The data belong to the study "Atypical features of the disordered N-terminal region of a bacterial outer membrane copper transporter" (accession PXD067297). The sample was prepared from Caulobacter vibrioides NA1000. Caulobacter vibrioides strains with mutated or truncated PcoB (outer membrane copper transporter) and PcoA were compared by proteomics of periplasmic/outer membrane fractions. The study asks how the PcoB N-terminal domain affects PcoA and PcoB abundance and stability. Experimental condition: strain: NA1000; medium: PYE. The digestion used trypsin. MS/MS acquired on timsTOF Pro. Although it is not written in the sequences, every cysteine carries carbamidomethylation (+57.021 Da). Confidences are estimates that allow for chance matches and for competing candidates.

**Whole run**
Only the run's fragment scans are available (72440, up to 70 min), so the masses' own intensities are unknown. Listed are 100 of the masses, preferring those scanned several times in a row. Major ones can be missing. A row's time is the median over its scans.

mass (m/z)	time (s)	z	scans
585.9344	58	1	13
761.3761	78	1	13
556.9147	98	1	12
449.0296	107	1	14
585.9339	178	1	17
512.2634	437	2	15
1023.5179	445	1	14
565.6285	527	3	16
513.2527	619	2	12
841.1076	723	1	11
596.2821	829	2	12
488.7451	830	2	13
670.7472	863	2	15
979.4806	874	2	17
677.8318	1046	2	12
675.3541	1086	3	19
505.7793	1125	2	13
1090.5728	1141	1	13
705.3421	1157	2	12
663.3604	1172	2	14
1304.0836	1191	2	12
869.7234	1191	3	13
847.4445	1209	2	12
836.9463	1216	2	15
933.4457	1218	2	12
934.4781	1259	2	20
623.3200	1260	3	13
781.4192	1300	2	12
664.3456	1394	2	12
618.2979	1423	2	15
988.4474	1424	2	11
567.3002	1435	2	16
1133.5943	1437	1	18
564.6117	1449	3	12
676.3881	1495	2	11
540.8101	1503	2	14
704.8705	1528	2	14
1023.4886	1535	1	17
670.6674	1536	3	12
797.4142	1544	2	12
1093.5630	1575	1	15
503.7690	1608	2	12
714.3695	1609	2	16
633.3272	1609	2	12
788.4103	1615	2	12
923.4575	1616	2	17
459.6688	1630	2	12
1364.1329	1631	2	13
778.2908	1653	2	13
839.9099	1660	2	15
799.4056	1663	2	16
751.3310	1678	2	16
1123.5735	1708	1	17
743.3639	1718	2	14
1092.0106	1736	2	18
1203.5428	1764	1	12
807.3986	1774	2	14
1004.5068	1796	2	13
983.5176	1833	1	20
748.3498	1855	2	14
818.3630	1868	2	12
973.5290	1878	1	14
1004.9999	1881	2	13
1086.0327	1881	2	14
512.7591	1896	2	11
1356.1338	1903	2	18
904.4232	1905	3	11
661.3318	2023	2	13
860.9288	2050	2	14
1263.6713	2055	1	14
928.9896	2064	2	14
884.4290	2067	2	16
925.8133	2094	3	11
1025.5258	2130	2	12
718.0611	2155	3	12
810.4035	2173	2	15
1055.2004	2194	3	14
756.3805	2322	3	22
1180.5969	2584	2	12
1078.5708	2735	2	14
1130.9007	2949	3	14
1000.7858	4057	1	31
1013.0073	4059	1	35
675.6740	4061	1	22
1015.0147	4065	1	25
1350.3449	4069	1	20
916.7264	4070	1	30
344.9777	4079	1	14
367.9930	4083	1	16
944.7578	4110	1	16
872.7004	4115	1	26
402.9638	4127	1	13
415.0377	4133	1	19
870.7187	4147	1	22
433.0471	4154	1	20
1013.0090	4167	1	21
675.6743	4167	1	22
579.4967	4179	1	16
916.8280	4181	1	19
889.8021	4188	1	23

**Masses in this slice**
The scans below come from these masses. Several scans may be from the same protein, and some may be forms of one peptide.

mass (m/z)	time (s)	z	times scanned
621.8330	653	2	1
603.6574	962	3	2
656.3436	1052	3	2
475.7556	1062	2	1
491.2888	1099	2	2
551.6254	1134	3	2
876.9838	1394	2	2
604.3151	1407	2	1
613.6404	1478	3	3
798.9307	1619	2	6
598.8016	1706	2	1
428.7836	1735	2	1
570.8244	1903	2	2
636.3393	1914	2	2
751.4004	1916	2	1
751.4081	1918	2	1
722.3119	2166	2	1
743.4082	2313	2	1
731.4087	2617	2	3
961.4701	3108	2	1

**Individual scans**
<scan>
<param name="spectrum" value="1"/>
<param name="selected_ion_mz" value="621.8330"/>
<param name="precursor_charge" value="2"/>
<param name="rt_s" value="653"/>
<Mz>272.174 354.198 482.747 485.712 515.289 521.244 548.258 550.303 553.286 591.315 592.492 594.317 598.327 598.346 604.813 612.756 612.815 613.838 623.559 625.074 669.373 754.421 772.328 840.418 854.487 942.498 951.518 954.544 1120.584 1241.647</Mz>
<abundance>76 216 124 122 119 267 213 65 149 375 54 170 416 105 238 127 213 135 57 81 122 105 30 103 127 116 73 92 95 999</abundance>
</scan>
Suggested sequence: GYAPGKAPPASAR - 0.75
Assignments: y6 598.327; y7 669.373; y9 854.487

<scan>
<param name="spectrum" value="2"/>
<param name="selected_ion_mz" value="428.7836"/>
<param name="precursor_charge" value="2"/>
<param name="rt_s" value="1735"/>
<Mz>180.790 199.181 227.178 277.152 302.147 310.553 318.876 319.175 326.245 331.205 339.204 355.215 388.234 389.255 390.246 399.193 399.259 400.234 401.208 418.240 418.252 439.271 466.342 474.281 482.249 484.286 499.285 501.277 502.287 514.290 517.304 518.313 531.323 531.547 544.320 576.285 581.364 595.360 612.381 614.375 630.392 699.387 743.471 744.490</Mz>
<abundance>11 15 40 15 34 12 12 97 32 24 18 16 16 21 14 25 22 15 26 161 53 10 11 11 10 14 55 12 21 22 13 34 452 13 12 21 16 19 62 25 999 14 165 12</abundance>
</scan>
Suggested sequence: IIVLVSGR - 0.99
Assignments: a2 199.181; b2 227.178; y3-NH3 302.147; y3 319.175; b3 326.245; int(VLVS) 399.259; y4-H2O 400.234; y4-NH3 401.208; y4 418.240; y5-NH3 514.290; y5 531.323; y6-H2O 612.381; y6 630.392; y7 743.471

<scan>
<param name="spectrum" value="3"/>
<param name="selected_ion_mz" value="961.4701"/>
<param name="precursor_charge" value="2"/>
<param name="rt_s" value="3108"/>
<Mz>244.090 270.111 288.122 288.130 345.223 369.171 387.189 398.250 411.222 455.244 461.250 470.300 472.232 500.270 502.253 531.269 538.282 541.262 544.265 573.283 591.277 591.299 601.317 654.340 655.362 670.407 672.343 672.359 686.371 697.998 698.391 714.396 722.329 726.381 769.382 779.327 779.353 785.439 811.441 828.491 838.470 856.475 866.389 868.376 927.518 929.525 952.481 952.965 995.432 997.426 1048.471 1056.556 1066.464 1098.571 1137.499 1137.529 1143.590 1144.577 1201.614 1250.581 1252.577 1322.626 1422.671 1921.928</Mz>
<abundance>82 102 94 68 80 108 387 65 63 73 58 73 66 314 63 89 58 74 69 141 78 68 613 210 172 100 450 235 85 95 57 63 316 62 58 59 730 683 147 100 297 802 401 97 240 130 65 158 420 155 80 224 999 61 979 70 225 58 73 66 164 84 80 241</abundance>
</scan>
Suggested sequence: DTAVLTALAAESGMMDVAR - 0.99
Assignments: b3-H2O 270.111; b3 288.122; y3 345.223; b4-H2O 369.171; b4 387.189; b5 500.270; y5-H2O 573.283; y5 591.299; b6 601.317; b7-H2O 654.340; b7 672.359; y6 722.329; y7 779.353; b8 785.439; b9-H2O 838.470; b9 856.475; y8 866.389; b10 927.518; precursor-H2O²⁺ 952.481; precursor-NH3²⁺ 952.965; y9 995.432; y10-H2O 1048.471; b11 1056.556; y10 1066.464; y11 1137.499; b12 1143.590; y12 1250.581; y14 1422.671; precursor 1921.928

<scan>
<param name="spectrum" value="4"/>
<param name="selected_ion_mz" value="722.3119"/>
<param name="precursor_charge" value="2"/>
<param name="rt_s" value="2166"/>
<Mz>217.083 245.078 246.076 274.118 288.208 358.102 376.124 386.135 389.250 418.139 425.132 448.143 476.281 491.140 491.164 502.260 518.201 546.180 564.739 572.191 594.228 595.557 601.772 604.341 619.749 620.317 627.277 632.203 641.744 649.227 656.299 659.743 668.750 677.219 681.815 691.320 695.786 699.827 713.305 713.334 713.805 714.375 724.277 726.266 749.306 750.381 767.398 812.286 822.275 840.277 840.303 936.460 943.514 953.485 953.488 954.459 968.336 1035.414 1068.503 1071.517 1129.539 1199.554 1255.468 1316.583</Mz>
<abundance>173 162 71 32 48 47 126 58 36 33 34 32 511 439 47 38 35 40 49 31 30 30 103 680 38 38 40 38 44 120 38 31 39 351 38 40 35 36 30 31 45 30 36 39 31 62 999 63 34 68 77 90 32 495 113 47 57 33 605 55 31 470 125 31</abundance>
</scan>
Suggested sequence: DEMDWYQSTLR - 0.99
Assignments: a2 217.083; b2 245.078; y2 288.208; b3-H2O 358.102; b3 376.124; y3 389.250; y4 476.281; b4 491.140; y5 604.341; a5 649.227; y10-NH3²⁺ 656.299; b5 677.219; precursor-H2O²⁺ 713.305; precursor-NH3²⁺ 713.805; y6-NH3 750.381; y6 767.398; a6 812.286; b6-H2O 822.275; b6 840.277; y7-NH3 936.460; y7 953.485; b7 968.336; y8 1068.503; y9 1199.554

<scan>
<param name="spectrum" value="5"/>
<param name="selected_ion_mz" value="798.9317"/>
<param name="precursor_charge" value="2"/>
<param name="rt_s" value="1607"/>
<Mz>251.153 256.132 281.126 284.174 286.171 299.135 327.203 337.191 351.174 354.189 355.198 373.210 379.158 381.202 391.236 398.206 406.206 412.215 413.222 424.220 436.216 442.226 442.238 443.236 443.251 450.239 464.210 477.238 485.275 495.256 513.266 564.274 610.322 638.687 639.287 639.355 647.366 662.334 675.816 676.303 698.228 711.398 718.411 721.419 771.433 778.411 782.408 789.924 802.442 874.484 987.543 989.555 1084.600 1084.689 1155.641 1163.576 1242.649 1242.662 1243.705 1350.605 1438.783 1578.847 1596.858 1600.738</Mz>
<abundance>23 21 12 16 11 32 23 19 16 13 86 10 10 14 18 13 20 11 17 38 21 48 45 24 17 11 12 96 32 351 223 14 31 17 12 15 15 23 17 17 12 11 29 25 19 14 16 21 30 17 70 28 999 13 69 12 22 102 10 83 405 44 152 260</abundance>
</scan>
Suggested sequence: GTPVSAPPATASGLSVGK - 0.99
Assignments: b3 256.132; y3-NH3 286.171; a4 327.203; b4-H2O 337.191; b4 355.198; y4-NH3 373.210; b5-H2O 424.220; b5 442.226; y11-H2O²⁺ 485.275; b6-H2O 495.256; b6 513.266; b7 610.322; y7 647.366; y16-NH3²⁺ 711.398; y8 718.411; b9 778.411; precursor-H2O²⁺ 789.924; y9-NH3 802.442; y11 987.543; y12 1084.600; y13 1155.641; y14 1242.662; y16 1438.783; precursor 1596.858

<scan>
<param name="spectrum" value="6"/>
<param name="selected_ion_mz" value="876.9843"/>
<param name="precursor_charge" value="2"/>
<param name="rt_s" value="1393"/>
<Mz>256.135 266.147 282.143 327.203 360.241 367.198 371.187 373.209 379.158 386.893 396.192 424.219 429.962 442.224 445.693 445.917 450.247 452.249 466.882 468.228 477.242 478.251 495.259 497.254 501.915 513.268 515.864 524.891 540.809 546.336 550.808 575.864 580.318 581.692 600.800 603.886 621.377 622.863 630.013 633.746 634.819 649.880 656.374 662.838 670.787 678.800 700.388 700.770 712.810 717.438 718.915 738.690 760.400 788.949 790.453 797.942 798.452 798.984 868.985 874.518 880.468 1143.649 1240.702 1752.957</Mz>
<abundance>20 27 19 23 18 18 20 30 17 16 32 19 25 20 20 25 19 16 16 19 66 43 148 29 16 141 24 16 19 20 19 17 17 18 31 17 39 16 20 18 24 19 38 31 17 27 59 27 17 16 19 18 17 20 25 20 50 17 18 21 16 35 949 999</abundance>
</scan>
Relative to scan 5, this peptide measures about 156.11 Da heavier. Shared peaks include scan 5's b6. Shifted by that mass: scan 5's y8 to 874.518 (y9 here), y11 to 1143.649 (y12 here), y12 to 1240.702 (y13 here).
Suggested sequence: GTPVSAPPATASGLSVGKR - 0.90
Assignments: y3 360.241; int(PPAT) 367.198; b5-H2O 424.219; int(PVSAP) 452.249; b6-H2O 495.259; b6 513.268; y5 546.336; y14²⁺ 656.374; b9-H2O 760.400; y17-H2O²⁺ 788.949; y17²⁺ 797.942; y9 874.518; y12 1143.649; y13 1240.702; precursor 1752.957

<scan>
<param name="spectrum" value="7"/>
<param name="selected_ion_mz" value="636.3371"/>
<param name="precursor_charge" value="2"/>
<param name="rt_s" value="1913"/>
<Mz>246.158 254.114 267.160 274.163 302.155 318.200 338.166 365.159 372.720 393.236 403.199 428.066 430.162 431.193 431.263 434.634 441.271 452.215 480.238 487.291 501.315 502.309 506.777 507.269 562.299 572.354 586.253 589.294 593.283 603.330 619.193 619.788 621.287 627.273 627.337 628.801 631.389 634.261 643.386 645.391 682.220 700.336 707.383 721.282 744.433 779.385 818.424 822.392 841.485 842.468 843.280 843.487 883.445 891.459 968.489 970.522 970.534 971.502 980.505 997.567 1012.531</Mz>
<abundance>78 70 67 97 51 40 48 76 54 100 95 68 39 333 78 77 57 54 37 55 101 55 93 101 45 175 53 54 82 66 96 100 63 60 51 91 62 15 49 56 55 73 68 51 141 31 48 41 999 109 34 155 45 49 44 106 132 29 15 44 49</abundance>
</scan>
Suggested sequence: MGIEPTAAALAAR - 0.99
Assignments: y2 246.158; a3 274.163; b3 302.155; y8²⁺ 372.720; a4 403.199; b4 431.193; y5 501.315; y12-NH3²⁺ 562.299; y6 572.354; precursor-H2O²⁺ 627.337; y7 643.386; b7 700.336; y8 744.433; y9 841.485; y10 970.534

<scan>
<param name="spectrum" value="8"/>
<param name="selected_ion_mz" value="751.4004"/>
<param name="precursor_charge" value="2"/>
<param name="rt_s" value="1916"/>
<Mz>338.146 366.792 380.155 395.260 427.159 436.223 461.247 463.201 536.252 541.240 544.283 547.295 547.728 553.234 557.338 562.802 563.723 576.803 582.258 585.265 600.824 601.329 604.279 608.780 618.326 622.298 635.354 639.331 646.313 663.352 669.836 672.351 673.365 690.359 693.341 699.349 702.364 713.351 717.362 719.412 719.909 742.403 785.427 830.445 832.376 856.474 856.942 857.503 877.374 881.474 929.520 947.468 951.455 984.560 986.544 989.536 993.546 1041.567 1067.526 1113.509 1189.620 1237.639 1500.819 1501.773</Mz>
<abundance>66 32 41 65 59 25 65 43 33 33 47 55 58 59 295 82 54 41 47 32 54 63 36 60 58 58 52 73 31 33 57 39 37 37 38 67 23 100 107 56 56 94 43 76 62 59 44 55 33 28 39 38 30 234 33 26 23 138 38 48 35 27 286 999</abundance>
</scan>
Suggested sequence: LLSM[+15.9949]GGAAIDPATIR - 0.90
Assignments: b4 461.247; y5 557.338; a7 618.326; b7 646.313; b8-H2O 699.349; b8 717.362; precursor-CH4SO²⁺ 719.412; precursor-CH4SO²⁺ 13C 719.909; precursor-H2O²⁺ 742.403; b9 830.445; y8 856.474; b10-CH4SO 881.474; y10 984.560; y11 1041.567

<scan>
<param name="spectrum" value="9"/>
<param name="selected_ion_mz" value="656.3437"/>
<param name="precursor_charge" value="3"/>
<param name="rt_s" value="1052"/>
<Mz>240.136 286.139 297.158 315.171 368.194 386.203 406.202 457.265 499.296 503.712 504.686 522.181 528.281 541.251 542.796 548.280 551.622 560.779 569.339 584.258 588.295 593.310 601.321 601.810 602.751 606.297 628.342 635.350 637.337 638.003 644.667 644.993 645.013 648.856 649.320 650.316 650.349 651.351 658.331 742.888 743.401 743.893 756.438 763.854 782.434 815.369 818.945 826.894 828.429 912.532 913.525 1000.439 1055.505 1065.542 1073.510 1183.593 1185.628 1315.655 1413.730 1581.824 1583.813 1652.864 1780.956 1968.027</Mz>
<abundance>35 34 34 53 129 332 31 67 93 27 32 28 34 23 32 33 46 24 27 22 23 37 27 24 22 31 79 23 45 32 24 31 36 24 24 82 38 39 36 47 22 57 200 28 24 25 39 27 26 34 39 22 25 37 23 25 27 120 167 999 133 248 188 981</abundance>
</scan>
Suggested sequence: GEKAPAVETGDGVKEPLNR - 0.99
Assignments: int(APA) 240.136; b3-H2O 297.158; b3 315.171; b4-H2O 368.194; b4 386.203; y4 499.296; y10²⁺ 542.796; y16³⁺ 551.622; y11²⁺ 593.310; b13²⁺ 606.297; y5 628.342; b7-H2O 635.350; y18³⁺ 637.337; y12-NH3²⁺ 649.320; precursor-H2O³⁺ 650.349; y14²⁺ 742.888; y6 756.438; y8 912.532; b11 1055.505; y11 1185.628; y13 1413.730; y15 1581.824; y16 1652.864; y17 1780.956

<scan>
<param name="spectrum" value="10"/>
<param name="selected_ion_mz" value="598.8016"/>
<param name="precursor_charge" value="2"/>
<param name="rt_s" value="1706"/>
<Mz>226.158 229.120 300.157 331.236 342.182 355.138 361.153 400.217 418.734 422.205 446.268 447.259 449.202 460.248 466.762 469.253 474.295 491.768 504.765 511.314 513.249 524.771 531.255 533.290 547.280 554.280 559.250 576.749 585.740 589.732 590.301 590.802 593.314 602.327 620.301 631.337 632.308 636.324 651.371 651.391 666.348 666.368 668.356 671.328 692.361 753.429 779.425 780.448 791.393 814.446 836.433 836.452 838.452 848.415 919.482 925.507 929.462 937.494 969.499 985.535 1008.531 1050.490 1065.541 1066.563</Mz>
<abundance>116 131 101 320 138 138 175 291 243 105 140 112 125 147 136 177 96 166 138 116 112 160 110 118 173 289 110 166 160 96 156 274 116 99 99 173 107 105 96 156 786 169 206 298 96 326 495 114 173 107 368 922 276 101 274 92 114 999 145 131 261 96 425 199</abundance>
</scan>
Suggested sequence: MGATGLGYDIAK - 0.99
Assignments: int(DI) 229.120; int(DIA) 300.157; y3 331.236; b4 361.153; y8²⁺ 418.734; y4 446.268; int(LGYD) 449.202; y9-H2O²⁺ 460.248; y9²⁺ 469.253; y10²⁺ 504.765; b6-H2O 513.249; y11-NH3²⁺ 524.771; b6 531.255; y11²⁺ 533.290; y6 666.348; y7 779.425; y8 836.452; y9-H2O 919.482; y9 937.494; y10 1008.531; b11 1050.490; y11 1065.541

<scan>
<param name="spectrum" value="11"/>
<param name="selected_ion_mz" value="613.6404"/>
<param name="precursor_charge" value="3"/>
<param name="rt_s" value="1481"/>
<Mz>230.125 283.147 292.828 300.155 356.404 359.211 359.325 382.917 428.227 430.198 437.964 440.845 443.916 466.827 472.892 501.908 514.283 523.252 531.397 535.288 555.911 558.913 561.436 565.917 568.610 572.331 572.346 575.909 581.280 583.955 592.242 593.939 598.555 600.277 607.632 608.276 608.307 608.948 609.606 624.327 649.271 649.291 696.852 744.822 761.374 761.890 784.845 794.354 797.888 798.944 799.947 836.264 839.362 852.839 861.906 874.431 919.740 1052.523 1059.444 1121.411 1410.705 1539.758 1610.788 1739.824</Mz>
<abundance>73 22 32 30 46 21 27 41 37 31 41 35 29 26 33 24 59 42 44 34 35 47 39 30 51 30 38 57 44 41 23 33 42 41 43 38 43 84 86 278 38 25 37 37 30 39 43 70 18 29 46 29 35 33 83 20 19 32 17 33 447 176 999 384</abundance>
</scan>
Suggested sequence: VEAEYGYRPSDLQGVR - 0.95
Assignments: b3 300.155; y9²⁺ 514.283; y5 572.346; precursor-H2O³⁺ 607.632; y11²⁺ 624.327; b6 649.291; y12-H2O²⁺ 696.852; y13-H2O²⁺ 761.374; y15-NH3²⁺ 861.906; y12 1410.705; y13 1539.758; y14 1610.788; y15 1739.824

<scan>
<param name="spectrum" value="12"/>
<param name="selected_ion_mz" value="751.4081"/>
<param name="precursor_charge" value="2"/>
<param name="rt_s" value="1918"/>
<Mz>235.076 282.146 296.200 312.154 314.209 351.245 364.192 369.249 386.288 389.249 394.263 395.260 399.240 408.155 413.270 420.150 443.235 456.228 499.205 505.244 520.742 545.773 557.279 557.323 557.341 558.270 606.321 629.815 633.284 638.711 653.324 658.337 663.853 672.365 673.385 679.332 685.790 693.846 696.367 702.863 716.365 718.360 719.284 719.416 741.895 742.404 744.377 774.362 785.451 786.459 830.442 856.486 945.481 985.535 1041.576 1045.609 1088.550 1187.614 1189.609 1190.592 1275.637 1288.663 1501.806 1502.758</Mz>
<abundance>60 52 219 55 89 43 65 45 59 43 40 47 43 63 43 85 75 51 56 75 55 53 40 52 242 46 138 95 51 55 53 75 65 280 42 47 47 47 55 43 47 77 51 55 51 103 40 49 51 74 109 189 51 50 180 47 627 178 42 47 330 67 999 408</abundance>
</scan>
The same precursor as scan 8 and at about the same time. The peaks in common include scan 8's b9, y5, y8 and y11.
Suggested sequence: LLSM[+15.9949]GGAAIDPATIR - 0.99
Assignments: b3-H2O 296.200; b3 314.209; y3 389.249; b4-H2O 443.235; b6-H2O 557.279; y5 557.341; y13-NH3²⁺ 629.815; y6 672.365; precursor-H2O²⁺ 742.404; y7 785.451; b9 830.442; y8 856.486; b10 945.481; y11 1041.576; y13 1275.637; precursor 1501.806

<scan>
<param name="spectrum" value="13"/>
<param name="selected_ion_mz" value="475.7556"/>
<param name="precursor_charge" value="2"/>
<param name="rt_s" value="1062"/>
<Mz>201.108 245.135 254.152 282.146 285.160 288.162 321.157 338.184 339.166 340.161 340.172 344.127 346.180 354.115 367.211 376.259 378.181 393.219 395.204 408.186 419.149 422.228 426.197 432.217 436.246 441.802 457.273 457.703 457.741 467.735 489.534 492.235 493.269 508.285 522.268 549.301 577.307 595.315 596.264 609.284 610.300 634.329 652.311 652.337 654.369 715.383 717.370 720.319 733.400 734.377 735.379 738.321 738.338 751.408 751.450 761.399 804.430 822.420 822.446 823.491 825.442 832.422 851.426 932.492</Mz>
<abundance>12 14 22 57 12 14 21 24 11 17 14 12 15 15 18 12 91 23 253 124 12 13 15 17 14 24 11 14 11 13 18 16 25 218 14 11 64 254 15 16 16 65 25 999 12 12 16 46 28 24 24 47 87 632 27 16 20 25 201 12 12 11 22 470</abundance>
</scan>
Suggested sequence: QAVGSLGYR - 0.99
Assignments: b3-NH3 282.146; y2-NH3 321.157; y2 338.184; b4-NH3 339.166; y7-H2O²⁺ 367.211; y3-NH3 378.181; y3 395.204; b5-NH3 426.197; y4 508.285; y5-H2O 577.307; y5 595.315; y6-H2O 634.329; y6 652.337; y7-H2O 733.400; y7-NH3 734.377; y7 751.408; y8-H2O 804.430; y8 822.446

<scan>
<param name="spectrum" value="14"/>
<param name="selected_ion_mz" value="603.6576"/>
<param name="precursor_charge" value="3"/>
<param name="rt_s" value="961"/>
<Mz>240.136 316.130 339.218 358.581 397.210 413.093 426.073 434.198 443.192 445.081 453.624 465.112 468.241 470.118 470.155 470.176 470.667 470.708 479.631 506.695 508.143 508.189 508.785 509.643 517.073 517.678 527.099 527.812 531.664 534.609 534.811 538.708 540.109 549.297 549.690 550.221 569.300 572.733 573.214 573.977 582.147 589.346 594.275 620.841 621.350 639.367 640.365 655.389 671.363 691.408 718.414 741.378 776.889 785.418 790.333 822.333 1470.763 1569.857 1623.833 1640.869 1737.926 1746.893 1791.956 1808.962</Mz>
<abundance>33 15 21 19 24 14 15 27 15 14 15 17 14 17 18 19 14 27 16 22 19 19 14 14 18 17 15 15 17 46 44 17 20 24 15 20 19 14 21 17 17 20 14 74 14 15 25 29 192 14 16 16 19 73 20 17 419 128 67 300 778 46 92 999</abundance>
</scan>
Suggested sequence: APAVETGDGVKEPLNRR - 0.99
Assignments: b3 240.136; int(PAVE) 397.210; b5 468.241; y9²⁺ 534.811; b6 569.300; y11²⁺ 620.841; y5 655.389; y12²⁺ 671.363; y14²⁺ 785.418; y13 1470.763; y14 1569.857; y15-NH3 1623.833; y15 1640.869; y16 1737.926; precursor 1808.962

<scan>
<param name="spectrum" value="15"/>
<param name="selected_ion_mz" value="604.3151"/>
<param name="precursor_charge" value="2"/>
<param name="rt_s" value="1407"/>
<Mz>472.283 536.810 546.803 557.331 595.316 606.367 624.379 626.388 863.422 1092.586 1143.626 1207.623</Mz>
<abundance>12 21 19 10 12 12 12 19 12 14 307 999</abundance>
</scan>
Suggested sequence: DM[+15.9949]YRPAIVAR - 0.90
Assignments: y9²⁺ 546.803; precursor-H2O²⁺ 595.316; y6 626.388; b7 863.422; y9 1092.586; precursor 1207.623

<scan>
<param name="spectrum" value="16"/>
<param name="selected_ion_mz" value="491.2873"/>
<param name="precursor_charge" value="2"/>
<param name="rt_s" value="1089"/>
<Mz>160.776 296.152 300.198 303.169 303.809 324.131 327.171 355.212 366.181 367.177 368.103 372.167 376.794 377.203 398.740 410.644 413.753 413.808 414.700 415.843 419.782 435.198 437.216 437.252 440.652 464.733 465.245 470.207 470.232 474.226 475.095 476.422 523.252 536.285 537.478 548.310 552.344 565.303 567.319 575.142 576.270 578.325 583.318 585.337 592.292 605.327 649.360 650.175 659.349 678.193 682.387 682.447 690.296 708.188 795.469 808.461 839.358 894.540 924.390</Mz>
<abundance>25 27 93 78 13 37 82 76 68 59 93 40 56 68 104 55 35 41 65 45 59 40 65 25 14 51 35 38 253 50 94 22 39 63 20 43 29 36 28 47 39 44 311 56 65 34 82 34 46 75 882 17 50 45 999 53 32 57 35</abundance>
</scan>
Suggested sequence: SVLVIDHAK - 0.99
Assignments: int(DHA) 324.131; y3 355.212; int(IDHA) 437.216; int(VIDH) 465.245; y4 470.232; y5-H2O 565.303; y5 583.318; y6 682.387; y7 795.469; y8 894.540

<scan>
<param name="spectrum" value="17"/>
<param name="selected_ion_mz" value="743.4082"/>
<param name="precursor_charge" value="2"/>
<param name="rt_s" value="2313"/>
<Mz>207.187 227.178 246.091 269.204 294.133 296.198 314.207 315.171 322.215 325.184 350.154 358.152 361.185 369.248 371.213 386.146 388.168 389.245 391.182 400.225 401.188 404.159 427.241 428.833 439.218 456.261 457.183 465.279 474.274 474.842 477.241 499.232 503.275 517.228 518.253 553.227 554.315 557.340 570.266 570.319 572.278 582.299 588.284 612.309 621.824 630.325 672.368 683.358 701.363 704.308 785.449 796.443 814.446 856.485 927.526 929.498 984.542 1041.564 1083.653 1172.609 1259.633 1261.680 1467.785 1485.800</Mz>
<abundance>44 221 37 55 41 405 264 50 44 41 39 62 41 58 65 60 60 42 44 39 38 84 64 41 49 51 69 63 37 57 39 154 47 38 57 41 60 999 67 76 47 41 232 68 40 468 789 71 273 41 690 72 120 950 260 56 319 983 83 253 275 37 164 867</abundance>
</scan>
Compared with scan 8, the neutral mass is about 15.98 Da lighter. Shared peaks include that scan's y5, y8, y10 and y11. Moved by the same mass: that scan's b7 to 630.325, b8 to 701.363, b9 to 814.446.
Suggested sequence: LLSMGGAAIDPATIR - 0.99
Assignments: b2 227.178; int(MGG) 246.091; b3-H2O 296.198; b3 314.207; y3 389.245; b4-H2O 427.241; y5 557.340; b7-H2O 612.309; b7 630.325; y6 672.368; b8-H2O 683.358; b8 701.363; y7 785.449; b9-H2O 796.443; b9 814.446; y8 856.485; y9 927.526; y10 984.542; y11 1041.564; y12 1172.609; y13 1259.633; precursor 1485.800

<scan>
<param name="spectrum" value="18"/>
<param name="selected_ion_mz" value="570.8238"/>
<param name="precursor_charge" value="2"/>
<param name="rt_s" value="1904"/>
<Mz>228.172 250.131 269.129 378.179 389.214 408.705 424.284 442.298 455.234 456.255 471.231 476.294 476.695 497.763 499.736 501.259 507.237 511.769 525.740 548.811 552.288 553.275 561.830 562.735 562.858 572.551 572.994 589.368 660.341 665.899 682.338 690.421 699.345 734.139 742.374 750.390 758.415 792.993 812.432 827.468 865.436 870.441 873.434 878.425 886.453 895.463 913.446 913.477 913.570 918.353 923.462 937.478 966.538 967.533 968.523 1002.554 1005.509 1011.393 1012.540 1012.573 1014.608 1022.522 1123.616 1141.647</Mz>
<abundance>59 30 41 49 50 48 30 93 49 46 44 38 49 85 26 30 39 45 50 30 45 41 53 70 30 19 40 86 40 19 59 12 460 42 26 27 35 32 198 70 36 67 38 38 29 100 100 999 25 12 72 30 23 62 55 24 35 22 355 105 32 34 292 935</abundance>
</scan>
Suggested sequence: KVTIFTFER - 0.99
Assignments: b2 228.172; b4-H2O 424.284; b4 442.298; y8-H2O²⁺ 497.763; y4 552.288; precursor-H2O²⁺ 561.830; b5 589.368; b6 690.421; y5 699.345; y6 812.432; y7-H2O 895.463; y7 913.477; b8 966.538; y8 1012.540

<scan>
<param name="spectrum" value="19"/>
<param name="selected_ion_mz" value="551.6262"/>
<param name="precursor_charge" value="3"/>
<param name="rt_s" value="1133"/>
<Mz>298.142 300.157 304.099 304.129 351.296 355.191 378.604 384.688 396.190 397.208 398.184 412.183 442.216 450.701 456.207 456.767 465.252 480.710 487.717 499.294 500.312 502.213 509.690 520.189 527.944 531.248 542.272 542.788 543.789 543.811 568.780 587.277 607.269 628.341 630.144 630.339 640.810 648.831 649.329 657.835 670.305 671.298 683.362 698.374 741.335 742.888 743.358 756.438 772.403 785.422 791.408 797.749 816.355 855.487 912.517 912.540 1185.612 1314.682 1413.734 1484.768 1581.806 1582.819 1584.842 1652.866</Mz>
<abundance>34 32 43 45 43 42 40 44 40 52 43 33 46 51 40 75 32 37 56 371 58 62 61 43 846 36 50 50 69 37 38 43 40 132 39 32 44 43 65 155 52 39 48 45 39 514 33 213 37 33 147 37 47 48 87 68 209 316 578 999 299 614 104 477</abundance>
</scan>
Against scan 14, the neutral mass is about 156.09 Da lighter. Shifted by that mass, divided by the ion's charge: scan 14's y5 to 499.294 (y4 here), y9²⁺ to 456.767 (y8²⁺ here), y11²⁺ to 542.788 (y10²⁺ here), y13 to 1314.682 (y12 here), y14 to 1413.734 (y13 here).
Suggested sequence: APAVETGDGVKEPLNR - 0.99
Assignments: int(AVE) 300.157; int(PAVE) 397.208; y8²⁺ 456.767; y4 499.294; y15³⁺ 527.944; y10²⁺ 542.788; b12-H2O²⁺ 568.780; y5 628.341; y12-H2O²⁺ 648.831; y12-NH3²⁺ 649.329; y12²⁺ 657.835; y13-H2O²⁺ 698.374; b8 741.335; y14²⁺ 742.888; y6 756.438; y15²⁺ 791.408; y8 912.517; y11 1185.612; y12 1314.682; y13 1413.734; y14 1484.768; y15 1581.806; precursor 1652.866

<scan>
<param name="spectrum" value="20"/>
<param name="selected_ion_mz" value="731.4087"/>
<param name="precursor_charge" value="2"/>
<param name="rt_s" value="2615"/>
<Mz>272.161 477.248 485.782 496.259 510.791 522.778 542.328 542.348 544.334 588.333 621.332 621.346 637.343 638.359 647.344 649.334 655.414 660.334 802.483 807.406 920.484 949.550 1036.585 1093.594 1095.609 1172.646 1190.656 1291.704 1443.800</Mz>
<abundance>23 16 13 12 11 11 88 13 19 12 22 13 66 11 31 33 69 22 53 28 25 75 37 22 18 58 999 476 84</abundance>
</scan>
Suggested sequence: AVTPGSFFLPGAVAK - 0.99
Assignments: b3 272.161; y6 542.328; y13-H2O²⁺ 637.343; int(PGSFFL) 649.334; y7 655.414; b7 660.334; y8 802.483; b8 807.406; b9 920.484; y9 949.550; y10 1036.585; y11 1093.594; y12-H2O 1172.646; y12 1190.656; y13 1291.704

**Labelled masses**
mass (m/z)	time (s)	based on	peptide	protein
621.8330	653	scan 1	GYAPGKAPPASAR (uncertain)	DUF2939 domain-containing protein (A0A0H3CA78), if the peptide is right
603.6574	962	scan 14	APAVETGDGVKEPLNRR	Peptidoglycan-associated outer membrane lipoprotein (A0A0H3C7T2)
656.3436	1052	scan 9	GEKAPAVETGDGVKEPLNR	Peptidoglycan-associated outer membrane lipoprotein (A0A0H3C7T2)
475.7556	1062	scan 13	QAVGSLGYR	Alpha2 macroglobulin domain-containing extracellular protein (A0A0H3CDR9)
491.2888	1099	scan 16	SVLVIDHAK	NAD(FAD)-utilizing dehydrogenase (A0A0H3C7P9)
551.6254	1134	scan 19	APAVETGDGVKEPLNR	Peptidoglycan-associated outer membrane lipoprotein (A0A0H3C7T2)
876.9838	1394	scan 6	GTPVSAPPATASGLSVGKR	Alpha2 macroglobulin domain-containing extracellular protein (A0A0H3CDR9)
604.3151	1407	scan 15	DM[+15.9949]YRPAIVAR	Alpha2 macroglobulin domain-containing extracellular protein (A0A0H3CDR9)
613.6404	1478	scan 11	VEAEYGYRPSDLQGVR	Peptidoglycan-associated outer membrane lipoprotein (A0A0H3C7T2)
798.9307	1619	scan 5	GTPVSAPPATASGLSVGK	Alpha2 macroglobulin domain-containing extracellular protein (A0A0H3CDR9)
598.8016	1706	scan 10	MGATGLGYDIAK	NAD(FAD)-utilizing dehydrogenase (A0A0H3C7P9)
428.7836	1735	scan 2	IIVLVSGR	Alpha2 macroglobulin domain-containing extracellular protein (A0A0H3CDR9)
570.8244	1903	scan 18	KVTIFTFER	DUF2939 domain-containing protein (A0A0H3CA78)
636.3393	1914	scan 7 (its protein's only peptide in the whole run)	MGIEPTAAALAAR	GntR-family transcriptional regulator (A0A0H3C5M5) (rests on one peptide)
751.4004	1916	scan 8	LLSM[+15.9949]GGAAIDPATIR	Alpha2 macroglobulin domain-containing extracellular protein (A0A0H3CDR9)
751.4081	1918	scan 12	LLSM[+15.9949]GGAAIDPATIR	Alpha2 macroglobulin domain-containing extracellular protein (A0A0H3CDR9)
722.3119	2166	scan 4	DEMDWYQSTLR	Alpha2 macroglobulin domain-containing extracellular protein (A0A0H3CDR9)
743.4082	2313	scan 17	LLSMGGAAIDPATIR	Alpha2 macroglobulin domain-containing extracellular protein (A0A0H3CDR9)
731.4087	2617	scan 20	AVTPGSFFLPGAVAK	Alpha2 macroglobulin domain-containing extracellular protein (A0A0H3CDR9)
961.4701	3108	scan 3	DTAVLTALAAESGMMDVAR	Alpha2 macroglobulin domain-containing extracellular protein (A0A0H3CDR9)

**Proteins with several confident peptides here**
- Scans 2, 3, 4, 5, 6, 8, 12, 13, 15, 17 and 20: 9 peptides of Alpha2 macroglobulin domain-containing extracellular protein (CCNA_03686, A0A0H3CDR9). These scans cover residues 1410-1448, 1531-1564, 1569-1576 and 1650-1674 of its 1686 residues.
- Scans 9, 11, 14 and 19: 4 peptides of Peptidoglycan-associated outer membrane lipoprotein (CCNA_00784, A0A0H3C7T2). These scans cover residues 77-92 and 380-399 of its 407 residues.
- Scans 10 and 16: 2 peptides of NAD(FAD)-utilizing dehydrogenase (CCNA_01545, A0A0H3C7P9). These scans cover residues 28-36 and 167-178 of its 393 residues.